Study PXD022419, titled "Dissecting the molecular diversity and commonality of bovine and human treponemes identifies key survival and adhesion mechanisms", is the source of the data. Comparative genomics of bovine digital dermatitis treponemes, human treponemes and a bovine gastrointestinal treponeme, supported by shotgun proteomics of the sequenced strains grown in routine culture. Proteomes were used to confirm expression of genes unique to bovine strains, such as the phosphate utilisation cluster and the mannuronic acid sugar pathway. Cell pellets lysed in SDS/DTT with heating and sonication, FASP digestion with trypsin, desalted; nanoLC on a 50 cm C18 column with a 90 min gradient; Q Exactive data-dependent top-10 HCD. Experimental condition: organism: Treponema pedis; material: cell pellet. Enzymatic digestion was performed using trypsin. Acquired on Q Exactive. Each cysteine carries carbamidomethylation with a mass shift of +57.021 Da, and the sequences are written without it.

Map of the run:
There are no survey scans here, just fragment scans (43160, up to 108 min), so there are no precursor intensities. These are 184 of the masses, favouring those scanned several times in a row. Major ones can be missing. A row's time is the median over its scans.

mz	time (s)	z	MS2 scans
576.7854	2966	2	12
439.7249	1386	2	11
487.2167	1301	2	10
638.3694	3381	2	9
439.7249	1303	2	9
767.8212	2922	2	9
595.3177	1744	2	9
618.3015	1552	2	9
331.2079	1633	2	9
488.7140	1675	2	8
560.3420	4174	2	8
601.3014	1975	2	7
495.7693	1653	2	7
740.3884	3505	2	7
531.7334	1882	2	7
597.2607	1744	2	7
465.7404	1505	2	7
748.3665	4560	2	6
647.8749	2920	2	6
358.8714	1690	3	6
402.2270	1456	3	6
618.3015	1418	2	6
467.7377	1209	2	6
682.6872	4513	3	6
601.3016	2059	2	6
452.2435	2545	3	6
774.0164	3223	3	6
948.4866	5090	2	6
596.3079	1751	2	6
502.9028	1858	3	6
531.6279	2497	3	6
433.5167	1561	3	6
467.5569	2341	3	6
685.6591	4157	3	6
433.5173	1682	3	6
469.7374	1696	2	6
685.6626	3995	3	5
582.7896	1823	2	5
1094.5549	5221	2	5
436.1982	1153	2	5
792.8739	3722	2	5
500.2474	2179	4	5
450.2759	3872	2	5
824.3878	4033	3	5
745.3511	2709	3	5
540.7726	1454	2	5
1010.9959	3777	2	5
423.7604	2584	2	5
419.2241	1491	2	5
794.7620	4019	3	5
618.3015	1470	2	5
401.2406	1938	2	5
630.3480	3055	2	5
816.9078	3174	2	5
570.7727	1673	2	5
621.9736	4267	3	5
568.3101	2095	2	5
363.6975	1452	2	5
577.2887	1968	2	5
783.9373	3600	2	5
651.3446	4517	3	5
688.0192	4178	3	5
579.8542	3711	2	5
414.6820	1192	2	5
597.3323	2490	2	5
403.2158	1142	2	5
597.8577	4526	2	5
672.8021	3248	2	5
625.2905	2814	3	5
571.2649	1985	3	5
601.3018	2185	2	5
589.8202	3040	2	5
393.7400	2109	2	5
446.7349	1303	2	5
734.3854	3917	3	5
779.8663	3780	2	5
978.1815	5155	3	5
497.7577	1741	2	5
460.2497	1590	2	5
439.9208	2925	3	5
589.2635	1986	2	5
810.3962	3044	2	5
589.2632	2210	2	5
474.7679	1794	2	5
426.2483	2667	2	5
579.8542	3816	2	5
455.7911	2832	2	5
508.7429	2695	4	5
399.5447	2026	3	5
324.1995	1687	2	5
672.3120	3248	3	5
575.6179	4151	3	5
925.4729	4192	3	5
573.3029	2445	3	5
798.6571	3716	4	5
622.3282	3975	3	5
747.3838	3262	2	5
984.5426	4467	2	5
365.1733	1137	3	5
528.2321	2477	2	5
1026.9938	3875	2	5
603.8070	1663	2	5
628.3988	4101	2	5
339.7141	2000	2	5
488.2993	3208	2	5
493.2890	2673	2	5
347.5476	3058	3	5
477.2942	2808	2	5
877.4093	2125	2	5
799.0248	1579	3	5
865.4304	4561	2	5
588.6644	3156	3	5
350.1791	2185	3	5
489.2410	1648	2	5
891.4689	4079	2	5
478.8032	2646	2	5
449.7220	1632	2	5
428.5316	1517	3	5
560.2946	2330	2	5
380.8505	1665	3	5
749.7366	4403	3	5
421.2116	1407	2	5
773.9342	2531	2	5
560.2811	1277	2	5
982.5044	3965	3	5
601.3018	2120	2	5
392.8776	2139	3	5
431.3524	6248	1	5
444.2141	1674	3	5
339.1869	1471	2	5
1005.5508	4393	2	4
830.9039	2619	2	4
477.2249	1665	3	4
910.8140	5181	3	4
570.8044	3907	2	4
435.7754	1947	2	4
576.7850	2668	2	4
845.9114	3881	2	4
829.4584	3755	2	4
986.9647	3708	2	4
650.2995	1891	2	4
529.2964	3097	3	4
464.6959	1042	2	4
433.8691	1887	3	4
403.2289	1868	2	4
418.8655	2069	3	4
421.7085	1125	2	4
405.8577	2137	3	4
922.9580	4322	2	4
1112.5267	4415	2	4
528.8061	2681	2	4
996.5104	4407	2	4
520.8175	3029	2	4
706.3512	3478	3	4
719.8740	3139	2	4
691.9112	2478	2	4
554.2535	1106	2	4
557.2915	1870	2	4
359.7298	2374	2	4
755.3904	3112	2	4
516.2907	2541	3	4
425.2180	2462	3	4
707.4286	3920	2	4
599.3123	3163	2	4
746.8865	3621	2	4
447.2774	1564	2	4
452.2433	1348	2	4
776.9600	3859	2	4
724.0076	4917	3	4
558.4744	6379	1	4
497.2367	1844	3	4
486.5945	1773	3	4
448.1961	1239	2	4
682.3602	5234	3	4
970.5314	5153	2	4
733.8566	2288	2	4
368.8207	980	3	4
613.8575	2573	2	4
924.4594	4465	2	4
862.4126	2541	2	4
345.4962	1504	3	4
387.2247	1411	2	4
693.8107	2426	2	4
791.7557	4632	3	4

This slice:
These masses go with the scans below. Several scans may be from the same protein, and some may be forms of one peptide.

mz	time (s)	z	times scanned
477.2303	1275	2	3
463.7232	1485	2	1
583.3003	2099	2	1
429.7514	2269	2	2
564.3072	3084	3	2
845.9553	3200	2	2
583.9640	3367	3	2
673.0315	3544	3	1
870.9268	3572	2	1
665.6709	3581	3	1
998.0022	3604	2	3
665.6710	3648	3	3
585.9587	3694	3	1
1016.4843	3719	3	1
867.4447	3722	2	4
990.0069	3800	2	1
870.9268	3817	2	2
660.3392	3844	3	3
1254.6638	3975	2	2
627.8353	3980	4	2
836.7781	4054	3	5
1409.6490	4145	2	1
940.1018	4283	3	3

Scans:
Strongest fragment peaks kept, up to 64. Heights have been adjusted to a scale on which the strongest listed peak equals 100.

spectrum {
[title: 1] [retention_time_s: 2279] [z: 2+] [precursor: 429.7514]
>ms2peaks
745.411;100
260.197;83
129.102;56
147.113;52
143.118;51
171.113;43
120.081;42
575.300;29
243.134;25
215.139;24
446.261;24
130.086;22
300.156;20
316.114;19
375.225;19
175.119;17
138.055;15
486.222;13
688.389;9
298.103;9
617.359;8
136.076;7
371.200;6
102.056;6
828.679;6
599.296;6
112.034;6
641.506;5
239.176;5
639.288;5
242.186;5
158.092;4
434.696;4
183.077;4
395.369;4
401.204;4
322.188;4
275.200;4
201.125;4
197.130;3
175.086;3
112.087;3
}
Best candidate: LGLEADLK
Estimated probability: 0.99
Could also be: none
Source protein: Major outer sheath protein (TPE_2758, S5ZXI9, Treponema pedis)
Explained peaks:
imm E: 102.06
y1-H2O: 129.10
y1-NH3: 130.09
a2: 143.12
y1: 147.11
b2: 171.11
internal LE-CO: 215.14
y2-H2O: 242.19
internal LE: 243.13
y2: 260.20
internal EAD-H2O: 298.10
internal GLE: 300.16
internal EAD: 316.11
y3: 375.23
y4: 446.26
y5: 575.30
y6: 688.39
y7: 745.41

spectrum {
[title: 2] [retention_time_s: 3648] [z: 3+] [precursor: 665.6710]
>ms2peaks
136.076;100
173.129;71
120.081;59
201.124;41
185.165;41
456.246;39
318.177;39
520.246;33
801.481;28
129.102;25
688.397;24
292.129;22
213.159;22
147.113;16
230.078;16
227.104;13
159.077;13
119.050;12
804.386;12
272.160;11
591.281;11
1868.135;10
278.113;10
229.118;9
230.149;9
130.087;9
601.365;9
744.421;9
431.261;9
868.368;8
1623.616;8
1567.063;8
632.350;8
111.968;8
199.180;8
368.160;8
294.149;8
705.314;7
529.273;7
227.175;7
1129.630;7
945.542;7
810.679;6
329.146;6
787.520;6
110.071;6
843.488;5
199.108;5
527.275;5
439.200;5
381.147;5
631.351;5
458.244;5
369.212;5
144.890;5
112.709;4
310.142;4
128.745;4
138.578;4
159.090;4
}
Best candidate: IVFYGAYITVYNAPEM[Oxidation]K
Estimated probability: 0.90
Could also be: none
Source protein: Major outer sheath protein (TPE_2758, S5ZXI9, Treponema pedis)
Explained peaks:
imm F: 120.08
y1-H2O: 129.10
y1-NH3: 130.09
imm Y: 136.08
y1: 147.11
a2: 185.17
b2: 213.16
y2-CH4SO: 230.15
internal YGA: 292.13
y2: 294.15
internal FYG: 368.16
internal FYGA: 439.20
y4-CH4SO: 456.25
y4: 520.25
y5: 591.28
y7-CH4SO: 804.39
Further peaks fit a co-eluting peptide: SIDNVLSGIIGGGK (2+), giving b2 201.12, y4 318.18, y5 431.26, y7 601.37, y8 688.40, y9 801.48

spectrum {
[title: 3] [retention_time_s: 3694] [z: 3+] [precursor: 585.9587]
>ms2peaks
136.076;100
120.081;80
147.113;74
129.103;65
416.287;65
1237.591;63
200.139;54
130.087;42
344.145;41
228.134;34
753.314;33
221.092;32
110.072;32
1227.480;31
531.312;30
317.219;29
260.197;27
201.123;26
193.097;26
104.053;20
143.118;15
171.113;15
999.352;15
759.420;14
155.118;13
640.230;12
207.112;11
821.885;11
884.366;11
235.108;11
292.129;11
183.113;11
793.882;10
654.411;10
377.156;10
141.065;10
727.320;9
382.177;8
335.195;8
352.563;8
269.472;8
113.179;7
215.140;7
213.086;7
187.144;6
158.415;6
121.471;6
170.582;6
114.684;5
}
Best candidate: IGYANPDLMDLDVGIK with a sodium ion in place of a proton (+21.982 Da); the site is not settled
Estimated probability: 0.90
Could also be: none
Source protein: Major outer sheath protein (TPE_2758, S5ZXI9, Treponema pedis)
Explained peaks:
imm M: 104.05
y1-H2O: 129.10
y1-NH3: 130.09
imm Y: 136.08
a2: 143.12
y1: 147.11
b2: 171.11
internal GY-CO: 193.10
internal YA-CO: 207.11
internal GY: 221.09
internal YA: 235.11
y2: 260.20
internal GYA: 292.13
y3: 317.22
internal DLD: 344.15
y4: 416.29
y5: 531.31
b7: 753.31
y7: 759.42
y15++: 821.89
y11: 1237.59

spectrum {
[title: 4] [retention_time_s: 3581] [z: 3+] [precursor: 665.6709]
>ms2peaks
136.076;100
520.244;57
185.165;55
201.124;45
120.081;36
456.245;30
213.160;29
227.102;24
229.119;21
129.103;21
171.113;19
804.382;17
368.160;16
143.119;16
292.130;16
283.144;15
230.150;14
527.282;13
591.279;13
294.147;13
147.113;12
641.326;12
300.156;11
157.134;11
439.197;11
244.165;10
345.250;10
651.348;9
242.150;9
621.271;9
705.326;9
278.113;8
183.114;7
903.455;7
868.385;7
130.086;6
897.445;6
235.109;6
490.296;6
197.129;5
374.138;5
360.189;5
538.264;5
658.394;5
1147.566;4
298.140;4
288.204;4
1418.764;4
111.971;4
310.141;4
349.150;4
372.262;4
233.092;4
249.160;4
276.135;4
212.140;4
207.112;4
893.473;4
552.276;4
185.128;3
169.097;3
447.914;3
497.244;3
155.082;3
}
Same precursor as scan 2. Recurring here: scan 2's b2, y1, y2, y4 and y5.
Best candidate: IVFYGAYITVYNAPEM[Oxidation]K
Estimated probability: 0.99
Could also be: none
Source protein: Major outer sheath protein (TPE_2758, S5ZXI9, Treponema pedis)
Explained peaks:
imm F: 120.08
y1-H2O: 129.10
y1-NH3: 130.09
imm Y: 136.08
y1: 147.11
internal AP: 169.10
internal TV-H2O: 183.11
a2: 185.17
internal TV: 201.12
internal AY-CO: 207.11
b2: 213.16
internal PE: 227.10
y2-CH4SO: 230.15
internal AY: 235.11
y2-H2O: 276.14
internal YN: 278.11
internal YGA: 292.13
y2: 294.15
internal APE: 298.14
internal YNA: 349.15
internal FYG: 368.16
internal PEM[Oxidation]: 374.14
internal FYGA: 439.20
y4-CH4SO: 456.25
y4: 520.24
y5-CH4SO: 527.28
y5: 591.28
y6-CH4SO: 641.33
b6: 651.35
y6: 705.33
y7-CH4SO: 804.38
y7: 868.39
y8-CH4SO: 903.46

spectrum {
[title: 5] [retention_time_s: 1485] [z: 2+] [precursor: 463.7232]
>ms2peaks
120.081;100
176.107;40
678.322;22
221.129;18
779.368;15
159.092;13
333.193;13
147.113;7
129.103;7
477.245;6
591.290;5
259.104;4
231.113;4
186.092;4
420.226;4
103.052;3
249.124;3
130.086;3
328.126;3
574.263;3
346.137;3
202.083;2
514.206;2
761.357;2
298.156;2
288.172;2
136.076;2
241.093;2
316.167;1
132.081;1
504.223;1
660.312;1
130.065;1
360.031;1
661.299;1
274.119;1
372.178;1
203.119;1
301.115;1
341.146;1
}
Best candidate: FTSNGSWK
Estimated probability: 0.99
Could also be: none
Source protein: Major outer sheath protein (TPE_2758, S5ZXI9, Treponema pedis)
Explained peaks:
imm F: 120.08
y1-H2O: 129.10
y1-NH3: 130.09
y1: 147.11
imm W: 159.09
internal SN: 202.08
a2: 221.13
b2-H2O: 231.11
internal SNG-H2O: 241.09
b2: 249.12
internal SNG: 259.10
internal SW: 274.12
y2-NH3: 316.17
y2: 333.19
internal SNGS: 346.14
y3: 420.23
y4: 477.25
y5-NH3: 574.26
y5: 591.29
y6-H2O: 660.31
y6-NH3: 661.30
y6: 678.32
y7-H2O: 761.36
y7: 779.37

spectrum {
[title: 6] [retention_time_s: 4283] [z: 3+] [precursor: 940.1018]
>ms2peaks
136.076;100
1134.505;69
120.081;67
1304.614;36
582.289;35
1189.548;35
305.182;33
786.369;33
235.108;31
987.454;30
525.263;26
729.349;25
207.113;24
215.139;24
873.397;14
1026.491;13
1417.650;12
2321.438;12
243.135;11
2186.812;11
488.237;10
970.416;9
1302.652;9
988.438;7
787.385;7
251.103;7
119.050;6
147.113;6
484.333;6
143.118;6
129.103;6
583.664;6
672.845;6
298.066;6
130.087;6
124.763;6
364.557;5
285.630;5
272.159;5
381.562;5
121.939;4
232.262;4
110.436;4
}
Best candidate: YAADATSLINDDNFGIFNSGFGGYGTK with an M+3 precursor
Estimated probability: 0.40
Could also be: YAADATSLIN[Deamidated]DDNFGIFNSGFGGYGTK with an M+2 precursor, probability 0.30; YAADATSLINDDN[Deamidated]FGIFNSGFGGYGTK with an M+2 precursor, probability 0.20
Source protein: Major outer sheath protein (TPE_2758, S5ZXI9, Treponema pedis)
Explained peaks (top candidate):
imm F: 120.08
y1-H2O: 129.10
y1-NH3: 130.09
imm Y: 136.08
y1: 147.11
a2: 207.11
b2: 235.11
y3: 305.18
y5: 525.26
y6: 582.29
y7: 729.35
y8: 786.37
y9: 873.40
y10-NH3: 970.42
y10: 987.45
y11: 1134.51
y23-NH3++: 1189.55
y13: 1304.61

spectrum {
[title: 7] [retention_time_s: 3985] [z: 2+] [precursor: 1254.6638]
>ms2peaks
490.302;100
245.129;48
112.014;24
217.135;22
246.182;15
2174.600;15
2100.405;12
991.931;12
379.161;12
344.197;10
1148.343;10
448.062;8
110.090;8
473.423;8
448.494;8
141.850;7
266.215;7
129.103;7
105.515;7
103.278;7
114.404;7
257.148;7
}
Best candidate: YGSALISHGFLNEATASVSLPFVK
Estimated probability: 0.60
Could also be: none
Source protein: Major outer sheath protein (TPE_2758, S5ZXI9, Treponema pedis), if the peptide is right
Explained peaks:
y1-H2O: 129.10
y2: 246.18
internal PFV: 344.20
b4: 379.16
y4: 490.30

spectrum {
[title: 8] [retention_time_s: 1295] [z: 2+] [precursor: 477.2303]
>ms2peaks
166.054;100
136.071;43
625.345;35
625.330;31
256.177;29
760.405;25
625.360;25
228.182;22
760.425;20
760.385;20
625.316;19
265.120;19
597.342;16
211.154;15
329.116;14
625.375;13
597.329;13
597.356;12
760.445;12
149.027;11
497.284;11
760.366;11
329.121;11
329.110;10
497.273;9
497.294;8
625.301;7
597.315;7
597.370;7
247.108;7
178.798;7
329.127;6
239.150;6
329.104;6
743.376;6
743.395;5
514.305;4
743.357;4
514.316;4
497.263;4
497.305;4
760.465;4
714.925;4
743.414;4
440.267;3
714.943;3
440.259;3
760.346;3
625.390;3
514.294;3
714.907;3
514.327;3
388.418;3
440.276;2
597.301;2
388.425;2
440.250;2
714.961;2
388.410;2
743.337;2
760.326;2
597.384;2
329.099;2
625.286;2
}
Best candidate: RVPSGQYM[Oxidation]
Estimated probability: 0.98
Could also be: none
Source protein: Major outer sheath protein (TPE_2758, S5ZXI9, Treponema pedis)
Explained peaks:
y1: 166.05
a2: 228.18
b2-NH3: 239.15
b2: 256.18
y2-CH4SO: 265.12
y2: 329.12
b4: 440.26
b5: 497.28
b6: 625.35

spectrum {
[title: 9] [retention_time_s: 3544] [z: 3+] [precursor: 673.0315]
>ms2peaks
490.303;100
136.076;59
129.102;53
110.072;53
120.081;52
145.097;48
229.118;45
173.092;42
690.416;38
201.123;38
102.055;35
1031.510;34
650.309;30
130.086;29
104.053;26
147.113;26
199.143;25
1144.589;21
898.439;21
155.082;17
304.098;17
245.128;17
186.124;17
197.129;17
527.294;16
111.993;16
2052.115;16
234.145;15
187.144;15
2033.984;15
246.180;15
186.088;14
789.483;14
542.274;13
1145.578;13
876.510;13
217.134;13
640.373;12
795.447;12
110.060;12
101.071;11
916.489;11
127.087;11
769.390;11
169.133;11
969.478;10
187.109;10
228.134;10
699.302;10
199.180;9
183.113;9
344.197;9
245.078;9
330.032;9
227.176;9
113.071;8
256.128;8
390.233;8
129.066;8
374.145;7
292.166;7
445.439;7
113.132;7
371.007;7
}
Best candidate: ISHGFLNEATASVSLPFVK
Estimated probability: 0.99
Could also be: none
Source protein: Major outer sheath protein (TPE_2758, S5ZXI9, Treponema pedis)
Explained peaks:
imm E: 102.06
imm H: 110.07
imm F: 120.08
y1-H2O: 129.10
y1-NH3: 130.09
y1: 147.11
b2-H2O: 183.11
y3++: 197.13
b2: 201.12
y2: 246.18
internal PFV: 344.20
y4: 490.30
b5: 542.27
y6: 690.42
b7: 769.39
y7: 789.48
y8: 876.51
b8: 898.44
b9: 969.48

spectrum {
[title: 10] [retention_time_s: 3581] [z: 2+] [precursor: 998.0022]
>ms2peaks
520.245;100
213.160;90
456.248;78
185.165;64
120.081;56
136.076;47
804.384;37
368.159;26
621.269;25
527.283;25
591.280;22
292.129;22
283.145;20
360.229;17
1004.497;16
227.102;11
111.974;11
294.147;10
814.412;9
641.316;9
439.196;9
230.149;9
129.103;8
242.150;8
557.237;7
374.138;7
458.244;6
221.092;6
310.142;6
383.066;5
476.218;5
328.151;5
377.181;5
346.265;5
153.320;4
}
Same neutral mass as scan 4, in a different charge state and at about the same time. Shared peaks include that scan's b2, y2, y4 and y5.
Best candidate: IVFYGAYITVYNAPEM[Oxidation]K
Estimated probability: 0.90
Could also be: none
Source protein: Major outer sheath protein (TPE_2758, S5ZXI9, Treponema pedis)
Explained peaks:
imm F: 120.08
y1-H2O: 129.10
imm Y: 136.08
a2: 185.17
b2: 213.16
internal YG: 221.09
internal PE: 227.10
y2-CH4SO: 230.15
internal YGA: 292.13
y2: 294.15
b3: 360.23
internal FYG: 368.16
internal PEM[Oxidation]: 374.14
internal VYN: 377.18
internal FYGA: 439.20
y4-CH4SO: 456.25
y4: 520.25
y5-CH4SO: 527.28
y5: 591.28
y7-CH4SO: 804.38
b7: 814.41

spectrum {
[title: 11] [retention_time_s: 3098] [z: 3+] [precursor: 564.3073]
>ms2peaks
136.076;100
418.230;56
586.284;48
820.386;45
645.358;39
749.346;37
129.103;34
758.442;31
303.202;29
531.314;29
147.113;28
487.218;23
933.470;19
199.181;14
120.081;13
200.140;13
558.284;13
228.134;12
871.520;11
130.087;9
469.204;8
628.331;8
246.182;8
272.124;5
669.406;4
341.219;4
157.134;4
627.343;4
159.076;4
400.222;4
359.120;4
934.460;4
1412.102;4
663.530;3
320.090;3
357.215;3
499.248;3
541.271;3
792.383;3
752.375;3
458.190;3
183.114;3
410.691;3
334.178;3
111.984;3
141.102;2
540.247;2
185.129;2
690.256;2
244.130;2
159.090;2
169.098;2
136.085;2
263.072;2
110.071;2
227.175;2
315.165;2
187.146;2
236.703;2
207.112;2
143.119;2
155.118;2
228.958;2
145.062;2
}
Best candidate: KGEGDVYALINLDGVK
Estimated probability: 0.99
Could also be: none
Source protein: Major outer sheath protein (TPE_2758, S5ZXI9, Treponema pedis)
Explained peaks:
y1-H2O: 129.10
y1-NH3: 130.09
imm Y: 136.08
y1: 147.11
internal AL-CO: 157.13
b2-NH3: 169.10
internal AL: 185.13
internal LI-CO: 199.18
internal IN-CO: 200.14
internal LI: 227.18
internal IN: 228.13
y2: 246.18
internal GDV: 272.12
y3: 303.20
b3: 315.17
internal VYA: 334.18
internal LIN: 341.22
internal GEGD: 359.12
y4-H2O: 400.22
y4: 418.23
b5-H2O: 469.20
b5: 487.22
y5: 531.31
b6: 586.28
y6-H2O: 627.34
y6-NH3: 628.33
y6: 645.36
b7: 749.35
y7: 758.44
b8: 820.39
y8: 871.52
b9: 933.47

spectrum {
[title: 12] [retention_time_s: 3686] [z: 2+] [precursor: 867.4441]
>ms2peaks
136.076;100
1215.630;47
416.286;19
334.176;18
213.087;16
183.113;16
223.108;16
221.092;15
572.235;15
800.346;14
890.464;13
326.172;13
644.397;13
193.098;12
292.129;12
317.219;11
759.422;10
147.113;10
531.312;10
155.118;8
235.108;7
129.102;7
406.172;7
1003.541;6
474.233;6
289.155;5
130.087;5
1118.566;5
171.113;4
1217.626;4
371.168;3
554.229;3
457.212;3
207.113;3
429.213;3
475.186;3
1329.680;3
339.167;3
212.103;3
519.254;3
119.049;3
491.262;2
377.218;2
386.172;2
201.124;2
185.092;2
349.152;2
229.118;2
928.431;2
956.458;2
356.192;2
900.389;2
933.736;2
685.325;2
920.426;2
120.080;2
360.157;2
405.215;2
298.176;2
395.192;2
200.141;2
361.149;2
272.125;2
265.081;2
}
Against scan 3, this peptide measures about 21.98 Da lighter. Shared peaks include scan 3's b2, y1, y3, y4, y5 and y7. Moved by the same mass: scan 3's y11 to 1215.63.
Best candidate: IGYANPDLMDLDVGIK
Estimated probability: 0.99
Could also be: none
Source protein: Major outer sheath protein (TPE_2758, S5ZXI9, Treponema pedis)
Explained peaks:
y1-H2O: 129.10
y1-NH3: 130.09
imm Y: 136.08
y1: 147.11
b2: 171.11
internal PD-CO: 185.09
internal GY-CO: 193.10
internal DL-CO: 201.12
internal YA-CO: 207.11
internal NP: 212.10
internal PD: 213.09
internal GY: 221.09
internal DL: 229.12
internal YA: 235.11
internal DVG: 272.13
internal GYA: 292.13
y3: 317.22
internal PDL: 326.17
b3: 334.18
internal YAN: 349.15
internal DLM: 360.16
a4: 377.22
b4: 405.22
internal GYAN: 406.17
y4: 416.29
internal PDLM: 457.21
internal DLMD: 475.19
a5: 491.26
b5: 519.25
y5: 531.31
internal PDLMD: 572.24
y6: 644.40
internal PDLMDL: 685.33
y7: 759.42
y8: 890.46
y9: 1003.54
y10: 1118.57
y11: 1215.63
y12: 1329.68

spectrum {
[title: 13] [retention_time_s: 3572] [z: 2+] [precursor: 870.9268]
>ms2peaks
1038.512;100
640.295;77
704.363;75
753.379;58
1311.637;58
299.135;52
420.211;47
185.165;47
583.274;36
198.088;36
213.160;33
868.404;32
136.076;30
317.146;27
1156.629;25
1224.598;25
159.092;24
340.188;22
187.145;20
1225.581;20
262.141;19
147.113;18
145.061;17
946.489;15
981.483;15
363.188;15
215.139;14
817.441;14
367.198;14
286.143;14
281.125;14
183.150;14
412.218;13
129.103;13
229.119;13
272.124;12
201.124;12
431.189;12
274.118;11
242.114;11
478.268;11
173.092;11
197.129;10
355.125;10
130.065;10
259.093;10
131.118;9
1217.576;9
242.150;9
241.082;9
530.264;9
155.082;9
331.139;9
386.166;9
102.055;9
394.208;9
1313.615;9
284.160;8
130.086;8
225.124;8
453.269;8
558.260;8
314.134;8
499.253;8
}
Best candidate: GSATLSWGIDLGYGTDK
Estimated probability: 0.99
Could also be: none
Source protein: Major outer sheath protein (TPE_2758, S5ZXI9, Treponema pedis)
Explained peaks:
y1-H2O: 129.10
y1-NH3: 130.09
imm Y: 136.08
b2: 145.06
y1: 147.11
internal AT-H2O: 155.08
imm W: 159.09
internal AT: 173.09
internal TL-CO: 187.15
internal TL-H2O: 197.13
b3-H2O: 198.09
internal LS: 201.12
internal TL: 215.14
internal ID: 229.12
y2: 262.14
internal SW: 274.12
internal GID: 286.14
b4-H2O: 299.14
b4: 317.15
internal SWG: 331.14
y3: 363.19
b5-H2O: 412.22
y4: 420.21
b6-H2O: 499.25
y5: 583.27
y6: 640.30
y7: 753.38
y8: 868.40
y9: 981.48
y10: 1038.51
y11: 1224.60

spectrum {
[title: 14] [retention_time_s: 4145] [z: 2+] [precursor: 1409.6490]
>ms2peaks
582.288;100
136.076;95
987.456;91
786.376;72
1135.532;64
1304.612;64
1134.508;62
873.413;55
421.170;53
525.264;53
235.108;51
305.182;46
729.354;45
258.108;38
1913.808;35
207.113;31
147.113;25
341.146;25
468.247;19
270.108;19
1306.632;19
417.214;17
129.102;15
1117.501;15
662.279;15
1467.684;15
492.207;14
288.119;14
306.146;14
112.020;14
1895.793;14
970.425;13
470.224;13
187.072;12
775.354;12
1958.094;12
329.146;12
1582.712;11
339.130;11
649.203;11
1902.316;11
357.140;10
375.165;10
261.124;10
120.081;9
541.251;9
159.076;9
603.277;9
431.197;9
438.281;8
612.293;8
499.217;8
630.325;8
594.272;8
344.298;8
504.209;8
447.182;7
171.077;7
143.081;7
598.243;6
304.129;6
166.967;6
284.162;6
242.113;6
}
Best candidate: YAADATSLIN[Deamidated]DDNFGIFNSGFGGYGTK with an M+2 precursor
Estimated probability: 0.45
Could also be: YAADATSLINDDNFGIFNSGFGGYGTK with an M+3 precursor, probability 0.30; YAADATSLINDDN[Deamidated]FGIFNSGFGGYGTK with an M+2 precursor, probability 0.15
Source protein: Major outer sheath protein (TPE_2758, S5ZXI9, Treponema pedis)
Explained peaks (top candidate):
imm F: 120.08
y1-H2O: 129.10
imm Y: 136.08
internal AA: 143.08
y1: 147.11
internal GT: 159.08
internal AD: 187.07
a2: 207.11
b2: 235.11
internal AAD: 258.11
internal DAT-H2O: 270.11
internal DAT: 288.12
y3: 305.18
b3: 306.15
internal AADA: 329.15
b4: 421.17
y4: 468.25
b5: 492.21
y5: 525.26
y6: 582.29
b7-H2O: 662.28
y7: 729.35
b8-H2O: 775.35
y8: 786.38
y9: 873.41
y10-NH3: 970.43
y10: 987.46
y11-NH3: 1117.50
y11: 1134.51
y13: 1304.61

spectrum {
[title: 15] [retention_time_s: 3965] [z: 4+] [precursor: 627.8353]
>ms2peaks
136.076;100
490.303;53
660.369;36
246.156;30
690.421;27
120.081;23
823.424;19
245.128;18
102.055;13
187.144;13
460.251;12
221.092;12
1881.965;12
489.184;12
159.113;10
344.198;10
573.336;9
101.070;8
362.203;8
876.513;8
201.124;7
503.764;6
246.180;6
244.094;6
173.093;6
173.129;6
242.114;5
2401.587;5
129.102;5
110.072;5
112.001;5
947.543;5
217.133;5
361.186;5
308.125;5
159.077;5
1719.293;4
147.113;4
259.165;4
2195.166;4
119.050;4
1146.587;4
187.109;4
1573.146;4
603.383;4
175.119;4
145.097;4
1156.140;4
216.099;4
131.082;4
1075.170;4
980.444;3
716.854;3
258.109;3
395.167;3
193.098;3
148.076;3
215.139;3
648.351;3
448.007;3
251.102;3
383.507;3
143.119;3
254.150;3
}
Relative to scan 9, this peptide measures about 491.24 Da heavier. Recurring here: that scan's y1, y2, y4, y6 and y8.
Best candidate: YGSALISHGFLNEATASVSLPFVK
Estimated probability: 0.90
Could also be: none
Source protein: Major outer sheath protein (TPE_2758, S5ZXI9, Treponema pedis)
Explained peaks:
imm E: 102.06
imm H: 110.07
imm F: 120.08
y1-H2O: 129.10
internal SA-CO: 131.08
imm Y: 136.08
internal AT-CO: 145.10
y1: 147.11
internal SA: 159.08
internal SV-CO: 159.11
internal AT: 173.09
internal IS-CO: 173.13
internal SV: 187.11
a2: 193.10
internal IS: 201.12
internal GSA: 216.10
internal PF-CO: 217.13
b2: 221.09
internal NE: 244.09
internal PF: 245.13
y2: 246.18
b3: 308.13
internal PFV: 344.20
y4: 490.30
y5: 603.38
y6: 690.42
y8: 876.51
y9: 947.54
b11: 1146.59

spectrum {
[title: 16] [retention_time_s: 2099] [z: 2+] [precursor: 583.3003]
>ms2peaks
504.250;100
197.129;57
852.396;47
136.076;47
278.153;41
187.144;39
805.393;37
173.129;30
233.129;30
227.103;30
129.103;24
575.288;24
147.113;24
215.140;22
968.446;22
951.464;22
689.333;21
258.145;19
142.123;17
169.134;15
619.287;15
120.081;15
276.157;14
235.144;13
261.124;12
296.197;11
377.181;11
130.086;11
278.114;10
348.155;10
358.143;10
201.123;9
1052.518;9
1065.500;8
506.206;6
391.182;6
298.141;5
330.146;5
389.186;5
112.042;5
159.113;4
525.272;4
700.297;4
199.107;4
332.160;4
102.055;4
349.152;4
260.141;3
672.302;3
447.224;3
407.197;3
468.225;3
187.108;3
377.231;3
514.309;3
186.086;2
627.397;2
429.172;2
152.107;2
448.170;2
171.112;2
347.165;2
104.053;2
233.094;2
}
Best candidate: ITVYNAPEMK
Estimated probability: 0.99
Could also be: none
Source protein: Major outer sheath protein (TPE_2758, S5ZXI9, Treponema pedis)
Explained peaks:
imm E: 102.06
imm M: 104.05
y1-H2O: 129.10
y1-NH3: 130.09
imm Y: 136.08
y1: 147.11
internal TV-CO: 173.13
internal NA: 186.09
a2: 187.14
b2-H2O: 197.13
internal PE-CO: 199.11
internal TV: 201.12
b2: 215.14
internal PE: 227.10
y2-H2O: 260.14
y2-NH3: 261.12
internal YN: 278.11
y2: 278.15
b3-H2O: 296.20
internal APE: 298.14
internal YNA: 349.15
internal PEM: 358.14
internal VYN: 377.18
y3-H2O: 389.19
y3: 407.20
y4: 504.25
y5: 575.29
y6-NH3: 672.30
y6: 689.33
y7: 852.40
y8: 951.46
y9: 1052.52

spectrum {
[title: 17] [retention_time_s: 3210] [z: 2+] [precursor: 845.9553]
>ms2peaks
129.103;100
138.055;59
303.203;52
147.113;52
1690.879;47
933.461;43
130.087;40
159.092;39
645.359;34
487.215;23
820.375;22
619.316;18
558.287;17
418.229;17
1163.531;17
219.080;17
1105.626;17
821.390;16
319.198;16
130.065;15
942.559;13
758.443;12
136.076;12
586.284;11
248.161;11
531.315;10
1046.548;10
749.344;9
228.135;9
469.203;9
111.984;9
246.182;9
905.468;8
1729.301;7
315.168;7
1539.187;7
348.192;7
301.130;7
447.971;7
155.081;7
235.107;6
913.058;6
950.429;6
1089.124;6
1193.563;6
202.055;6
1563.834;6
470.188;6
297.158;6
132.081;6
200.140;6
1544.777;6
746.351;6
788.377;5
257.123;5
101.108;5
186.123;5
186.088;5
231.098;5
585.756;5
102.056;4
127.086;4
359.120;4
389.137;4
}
The same neutral mass as scan 11, in a different charge state, but 2 min later. Shared peaks include that scan's b9, y1, y2, y3, y4, y5, y6 and y7.
Best candidate: KGEGDVYALINLDGVK
Estimated probability: 0.99
Could also be: none
Source protein: Major outer sheath protein (TPE_2758, S5ZXI9, Treponema pedis)
Explained peaks:
a1: 101.11
imm E: 102.06
y1-H2O: 129.10
y1-NH3: 130.09
imm Y: 136.08
y1: 147.11
b2: 186.12
internal IN-CO: 200.14
internal IN: 228.14
internal YA: 235.11
y2: 246.18
b3-H2O: 297.16
y3: 303.20
b3: 315.17
internal YAL: 348.19
internal GEGD: 359.12
y4: 418.23
b5-H2O: 469.20
b5-NH3: 470.19
b5: 487.22
y5: 531.32
a6: 558.29
b6: 586.28
y6: 645.36
b7: 749.34
y7: 758.44
b8: 820.38
a9: 905.47
b9: 933.46
y9: 942.56
b10: 1046.55
y10: 1105.63
b15: 1544.78

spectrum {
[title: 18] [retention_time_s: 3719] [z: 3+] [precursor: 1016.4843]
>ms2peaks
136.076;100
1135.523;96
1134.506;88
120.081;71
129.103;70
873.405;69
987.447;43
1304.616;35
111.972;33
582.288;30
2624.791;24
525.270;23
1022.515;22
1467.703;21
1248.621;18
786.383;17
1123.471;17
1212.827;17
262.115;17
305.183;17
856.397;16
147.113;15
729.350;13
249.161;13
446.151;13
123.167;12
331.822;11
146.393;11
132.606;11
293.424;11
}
Best candidate: TKYAADATSLINDDNFGIFNSGFGGYGTK with an M+3 precursor
Estimated probability: 0.80
Could also be: TKYAADATSLIN[Deamidated]DDNFGIFNSGFGGYGTK with an M+2 precursor, probability 0.05
Source protein: Major outer sheath protein (TPE_2758, S5ZXI9, Treponema pedis)
Explained peaks (top candidate):
imm F: 120.08
y1-H2O: 129.10
imm Y: 136.08
y1: 147.11
y3: 305.18
y5: 525.27
y6: 582.29
y7: 729.35
y8: 786.38
y9-NH3: 856.40
y9: 873.41
y10: 987.45
b10: 1022.52
y11: 1134.51
y13: 1304.62

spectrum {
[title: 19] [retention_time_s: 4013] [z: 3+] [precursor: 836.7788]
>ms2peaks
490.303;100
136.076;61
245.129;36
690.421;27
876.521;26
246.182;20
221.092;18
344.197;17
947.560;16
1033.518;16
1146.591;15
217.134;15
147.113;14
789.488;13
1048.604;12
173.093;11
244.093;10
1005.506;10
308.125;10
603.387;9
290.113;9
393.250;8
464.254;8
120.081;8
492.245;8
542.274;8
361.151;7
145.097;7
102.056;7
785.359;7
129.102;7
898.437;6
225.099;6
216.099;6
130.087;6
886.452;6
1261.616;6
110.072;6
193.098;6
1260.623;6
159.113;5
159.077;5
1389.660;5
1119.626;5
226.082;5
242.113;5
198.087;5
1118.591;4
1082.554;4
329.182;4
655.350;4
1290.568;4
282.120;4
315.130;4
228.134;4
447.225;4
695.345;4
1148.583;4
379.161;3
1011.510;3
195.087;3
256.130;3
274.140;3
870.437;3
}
The same neutral mass as scan 15, at another charge. Shared peaks include that scan's b11, y1, y2, y4, y5, y6, y8 and y9.
Best candidate: YGSALISHGFLNEATASVSLPFVK
Estimated probability: 0.99
Could also be: none
Source protein: Major outer sheath protein (TPE_2758, S5ZXI9, Treponema pedis)
Explained peaks:
imm E: 102.06
imm H: 110.07
imm F: 120.08
y1-H2O: 129.10
y1-NH3: 130.09
imm Y: 136.08
internal AT-CO: 145.10
y1: 147.11
internal SA: 159.08
internal AT: 173.09
a2: 193.10
internal HG: 195.09
internal GSA-H2O: 198.09
internal GSA: 216.10
internal PF-CO: 217.13
b2: 221.09
internal SH: 225.10
internal NE-H2O: 226.08
internal LN: 228.13
internal NE: 244.09
internal PF: 245.13
y2: 246.18
internal SVS-H2O: 256.13
internal SVS: 274.14
internal SHG: 282.12
b3-H2O: 290.11
b3: 308.13
internal NEA: 315.13
internal GSAL: 329.18
internal PFV: 344.20
b4-H2O: 361.15
b4: 379.16
y3: 393.25
a5: 464.25
y4: 490.30
b5: 492.25
y5: 603.39
y6: 690.42
b13++: 695.35
y7: 789.49
y8: 876.52
b9: 886.45
y9: 947.56
b10: 1033.52
y10: 1048.60
b11: 1146.59

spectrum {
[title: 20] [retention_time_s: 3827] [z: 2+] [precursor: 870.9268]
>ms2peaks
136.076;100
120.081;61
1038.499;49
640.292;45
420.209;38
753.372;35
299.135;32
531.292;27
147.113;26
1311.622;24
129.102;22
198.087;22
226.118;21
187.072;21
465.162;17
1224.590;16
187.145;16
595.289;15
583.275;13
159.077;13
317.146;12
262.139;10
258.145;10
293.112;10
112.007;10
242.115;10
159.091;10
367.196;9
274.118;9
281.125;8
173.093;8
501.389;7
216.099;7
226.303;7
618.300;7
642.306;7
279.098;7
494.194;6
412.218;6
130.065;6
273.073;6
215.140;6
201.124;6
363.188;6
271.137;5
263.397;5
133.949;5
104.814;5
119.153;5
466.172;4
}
Same precursor as scan 13, but 4 min later. The peaks in common include scan 13's y2, y3, y4, y5, y6, y7, y10 and y11.
Best candidate: GSATLSWGIDLGYGTDK
Estimated probability: 0.99
Could also be: none
Source protein: Major outer sheath protein (TPE_2758, S5ZXI9, Treponema pedis)
Explained peaks:
y1-H2O: 129.10
imm Y: 136.08
y1: 147.11
internal SA: 159.08
imm W: 159.09
internal AT: 173.09
internal TL-CO: 187.15
b3-H2O: 198.09
internal LS: 201.12
internal TL: 215.14
b3: 216.10
y2: 262.14
internal SW: 274.12
b4-H2O: 299.14
b4: 317.15
y3: 363.19
b5-H2O: 412.22
y4: 420.21
y5: 583.28
y6: 640.29
y7: 753.37
y10: 1038.50
y11: 1224.59
y12: 1311.62

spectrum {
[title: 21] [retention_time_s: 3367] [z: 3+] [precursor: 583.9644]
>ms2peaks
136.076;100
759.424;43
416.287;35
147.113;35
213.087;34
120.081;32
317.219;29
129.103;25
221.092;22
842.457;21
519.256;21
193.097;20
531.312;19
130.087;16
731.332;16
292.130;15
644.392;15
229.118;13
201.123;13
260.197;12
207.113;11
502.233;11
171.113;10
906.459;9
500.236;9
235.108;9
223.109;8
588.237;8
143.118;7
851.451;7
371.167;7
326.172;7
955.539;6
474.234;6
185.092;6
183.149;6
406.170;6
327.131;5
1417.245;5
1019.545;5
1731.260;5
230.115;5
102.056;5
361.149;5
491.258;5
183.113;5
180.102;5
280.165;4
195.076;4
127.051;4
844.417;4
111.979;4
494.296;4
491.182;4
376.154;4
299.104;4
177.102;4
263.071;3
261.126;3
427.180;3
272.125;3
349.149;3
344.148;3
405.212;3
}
Relative to scan 12, this peptide measures about 16.00 Da heavier. The peaks in common include scan 12's b4, b5, y1, y3, y4, y5, y6 and y7. Shifted by that mass: scan 12's y8 to 906.46, y9 to 1019.55.
Best candidate: IGYANPDLM[Oxidation]DLDVGIK
Estimated probability: 0.99
Could also be: none
Source protein: Major outer sheath protein (TPE_2758, S5ZXI9, Treponema pedis)
Explained peaks:
y1-H2O: 129.10
y1-NH3: 130.09
imm Y: 136.08
a2: 143.12
y1: 147.11
b2: 171.11
internal PD-CO: 185.09
internal GY-CO: 193.10
internal DL-CO: 201.12
internal YA-CO: 207.11
internal PD: 213.09
internal GY: 221.09
internal DL: 229.12
internal YA: 235.11
y2: 260.20
internal LM[Oxidation]: 261.13
internal M[Oxidation]D: 263.07
internal DVG: 272.13
internal GYA: 292.13
y3: 317.22
internal PDL: 326.17
internal NPD: 327.13
internal DLD: 344.15
internal YAN: 349.15
internal DLM[Oxidation]: 376.15
b4: 405.21
internal GYAN: 406.17
y4: 416.29
internal DLM[Oxidation]D: 491.18
a5: 491.26
b5-NH3: 502.23
b5: 519.26
y5: 531.31
internal PDLM[Oxidation]D: 588.24
y6: 644.39
b7: 731.33
y7: 759.42
y8-CH4SO: 842.46
b8: 844.42
y8: 906.46
y9-CH4SO: 955.54
y9: 1019.55

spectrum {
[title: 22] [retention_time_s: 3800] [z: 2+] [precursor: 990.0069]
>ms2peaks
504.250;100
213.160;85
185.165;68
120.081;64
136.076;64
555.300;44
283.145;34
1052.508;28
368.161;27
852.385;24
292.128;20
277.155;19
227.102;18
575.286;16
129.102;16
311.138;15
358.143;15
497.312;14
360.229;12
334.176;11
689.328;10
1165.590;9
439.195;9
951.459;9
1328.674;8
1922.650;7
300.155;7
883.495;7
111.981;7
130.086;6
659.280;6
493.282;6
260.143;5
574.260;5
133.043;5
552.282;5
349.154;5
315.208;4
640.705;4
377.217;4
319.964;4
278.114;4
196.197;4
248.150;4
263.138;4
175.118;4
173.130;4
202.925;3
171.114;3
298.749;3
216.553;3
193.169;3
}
Relative to scan 10, the neutral mass is about 15.99 Da lighter. Shared peaks include that scan's b2 and b3. Moved by the same mass: scan 10's y4 to 504.25, y5 to 575.29.
Best candidate: IVFYGAYITVYNAPEMK
Estimated probability: 0.99
Could also be: none
Source protein: Major outer sheath protein (TPE_2758, S5ZXI9, Treponema pedis)
Explained peaks:
imm F: 120.08
y1-H2O: 129.10
y1-NH3: 130.09
imm Y: 136.08
a2: 185.17
b2: 213.16
internal PE: 227.10
y2-H2O: 260.14
internal VY: 263.14
internal YI: 277.16
internal YN: 278.11
internal FY-CO: 283.15
internal YGA: 292.13
internal FY: 311.14
internal YNA: 349.15
internal PEM: 358.14
b3: 360.23
internal FYG: 368.16
internal FYGA: 439.20
y4: 504.25
y5: 575.29
y6: 689.33
y7: 852.39
y8: 951.46
y9: 1052.51
y10: 1165.59
y11: 1328.67

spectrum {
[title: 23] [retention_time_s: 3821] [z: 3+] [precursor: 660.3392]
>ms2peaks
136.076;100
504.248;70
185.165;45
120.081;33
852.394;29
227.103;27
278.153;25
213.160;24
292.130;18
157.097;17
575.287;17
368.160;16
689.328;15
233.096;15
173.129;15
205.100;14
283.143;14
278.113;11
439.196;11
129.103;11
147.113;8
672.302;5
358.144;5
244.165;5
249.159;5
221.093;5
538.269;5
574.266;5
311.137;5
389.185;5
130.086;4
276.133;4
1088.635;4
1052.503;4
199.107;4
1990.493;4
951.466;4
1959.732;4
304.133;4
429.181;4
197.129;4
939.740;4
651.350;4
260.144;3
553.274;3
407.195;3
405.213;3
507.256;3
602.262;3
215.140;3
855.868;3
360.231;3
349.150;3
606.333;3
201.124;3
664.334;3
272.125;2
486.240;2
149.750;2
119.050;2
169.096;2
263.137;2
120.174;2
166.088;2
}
Same neutral mass as scan 22, at another charge and at about the same time. The peaks in common include scan 22's b2, b3, y4, y5, y6, y7, y8 and y9.
Best candidate: IVFYGAYITVYNAPEMK
Estimated probability: 0.99
Could also be: none
Source protein: Major outer sheath protein (TPE_2758, S5ZXI9, Treponema pedis)
Explained peaks:
imm F: 120.08
y1-H2O: 129.10
y1-NH3: 130.09
imm Y: 136.08
y1: 147.11
internal AP: 169.10
internal TV-CO: 173.13
a2: 185.17
internal IT-H2O: 197.13
internal PE-CO: 199.11
internal TV: 201.12
b2: 213.16
internal IT: 215.14
internal YG: 221.09
internal PE: 227.10
y2-H2O: 260.14
internal VY: 263.14
internal YN: 278.11
y2: 278.15
internal FY-CO: 283.14
internal YGA: 292.13
internal FY: 311.14
internal YNA: 349.15
internal PEM: 358.14
b3: 360.23
internal FYG: 368.16
y3-H2O: 389.19
internal GAYI: 405.21
y3: 407.20
internal APEM: 429.18
internal FYGA: 439.20
y4-H2O: 486.24
y4: 504.25
y5: 575.29
b6: 651.35
y6-NH3: 672.30
y6: 689.33
y7: 852.39
y8: 951.47
y9: 1052.50

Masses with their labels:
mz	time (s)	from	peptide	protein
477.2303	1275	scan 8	RVPSGQYM[Oxidation]	Major outer sheath protein (S5ZXI9)
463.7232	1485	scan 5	FTSNGSWK	Major outer sheath protein (S5ZXI9)
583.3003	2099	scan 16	ITVYNAPEMK	Major outer sheath protein (S5ZXI9)
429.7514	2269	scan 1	LGLEADLK	Major outer sheath protein (S5ZXI9)
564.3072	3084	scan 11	KGEGDVYALINLDGVK	Major outer sheath protein (S5ZXI9)
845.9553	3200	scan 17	KGEGDVYALINLDGVK	Major outer sheath protein (S5ZXI9)
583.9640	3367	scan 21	IGYANPDLM[Oxidation]DLDVGIK	Major outer sheath protein (S5ZXI9)
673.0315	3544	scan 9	ISHGFLNEATASVSLPFVK	Major outer sheath protein (S5ZXI9)
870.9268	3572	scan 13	GSATLSWGIDLGYGTDK	Major outer sheath protein (S5ZXI9)
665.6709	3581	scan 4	IVFYGAYITVYNAPEM[Oxidation]K	Major outer sheath protein (S5ZXI9)
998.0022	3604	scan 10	IVFYGAYITVYNAPEM[Oxidation]K	Major outer sheath protein (S5ZXI9)
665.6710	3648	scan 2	IVFYGAYITVYNAPEM[Oxidation]K	Major outer sheath protein (S5ZXI9)
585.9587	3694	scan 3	IGYANPDLMDLDVGIK plus a sodium ion in place of a proton (+21.982 Da), site not determined	Major outer sheath protein (S5ZXI9)
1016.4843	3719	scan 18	TKYAADATSLINDDNFGIFNSGFGGYGTK with an M+3 precursor (uncertain)	Major outer sheath protein (S5ZXI9)
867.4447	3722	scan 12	IGYANPDLMDLDVGIK	Major outer sheath protein (S5ZXI9)
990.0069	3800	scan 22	IVFYGAYITVYNAPEMK	Major outer sheath protein (S5ZXI9)
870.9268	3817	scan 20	GSATLSWGIDLGYGTDK	Major outer sheath protein (S5ZXI9)
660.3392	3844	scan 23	IVFYGAYITVYNAPEMK	Major outer sheath protein (S5ZXI9)
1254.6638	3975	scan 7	YGSALISHGFLNEATASVSLPFVK (uncertain)	Major outer sheath protein (S5ZXI9), if the peptide is right
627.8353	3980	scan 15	YGSALISHGFLNEATASVSLPFVK	Major outer sheath protein (S5ZXI9)
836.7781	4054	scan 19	YGSALISHGFLNEATASVSLPFVK	Major outer sheath protein (S5ZXI9)
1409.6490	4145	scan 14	YAADATSLIN[Deamidated]DDNFGIFNSGFGGYGTK with an M+2 precursor (uncertain)	Major outer sheath protein (S5ZXI9)
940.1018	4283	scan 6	YAADATSLINDDNFGIFNSGFGGYGTK with an M+3 precursor (uncertain)	Major outer sheath protein (S5ZXI9)

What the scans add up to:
- Scans 1, 2, 3, 4, 5, 6, 8, 9, 10, 11, 12, 13, 14, 15, 16, 17, 18, 19, 20, 21, 22 and 23: 12 peptides of Major outer sheath protein (TPE_2758, S5ZXI9, Treponema pedis). These scans cover residues 20-60, 65-88, 103-172 and 223-230 of its 553 residues. Scan 7 may belong here too.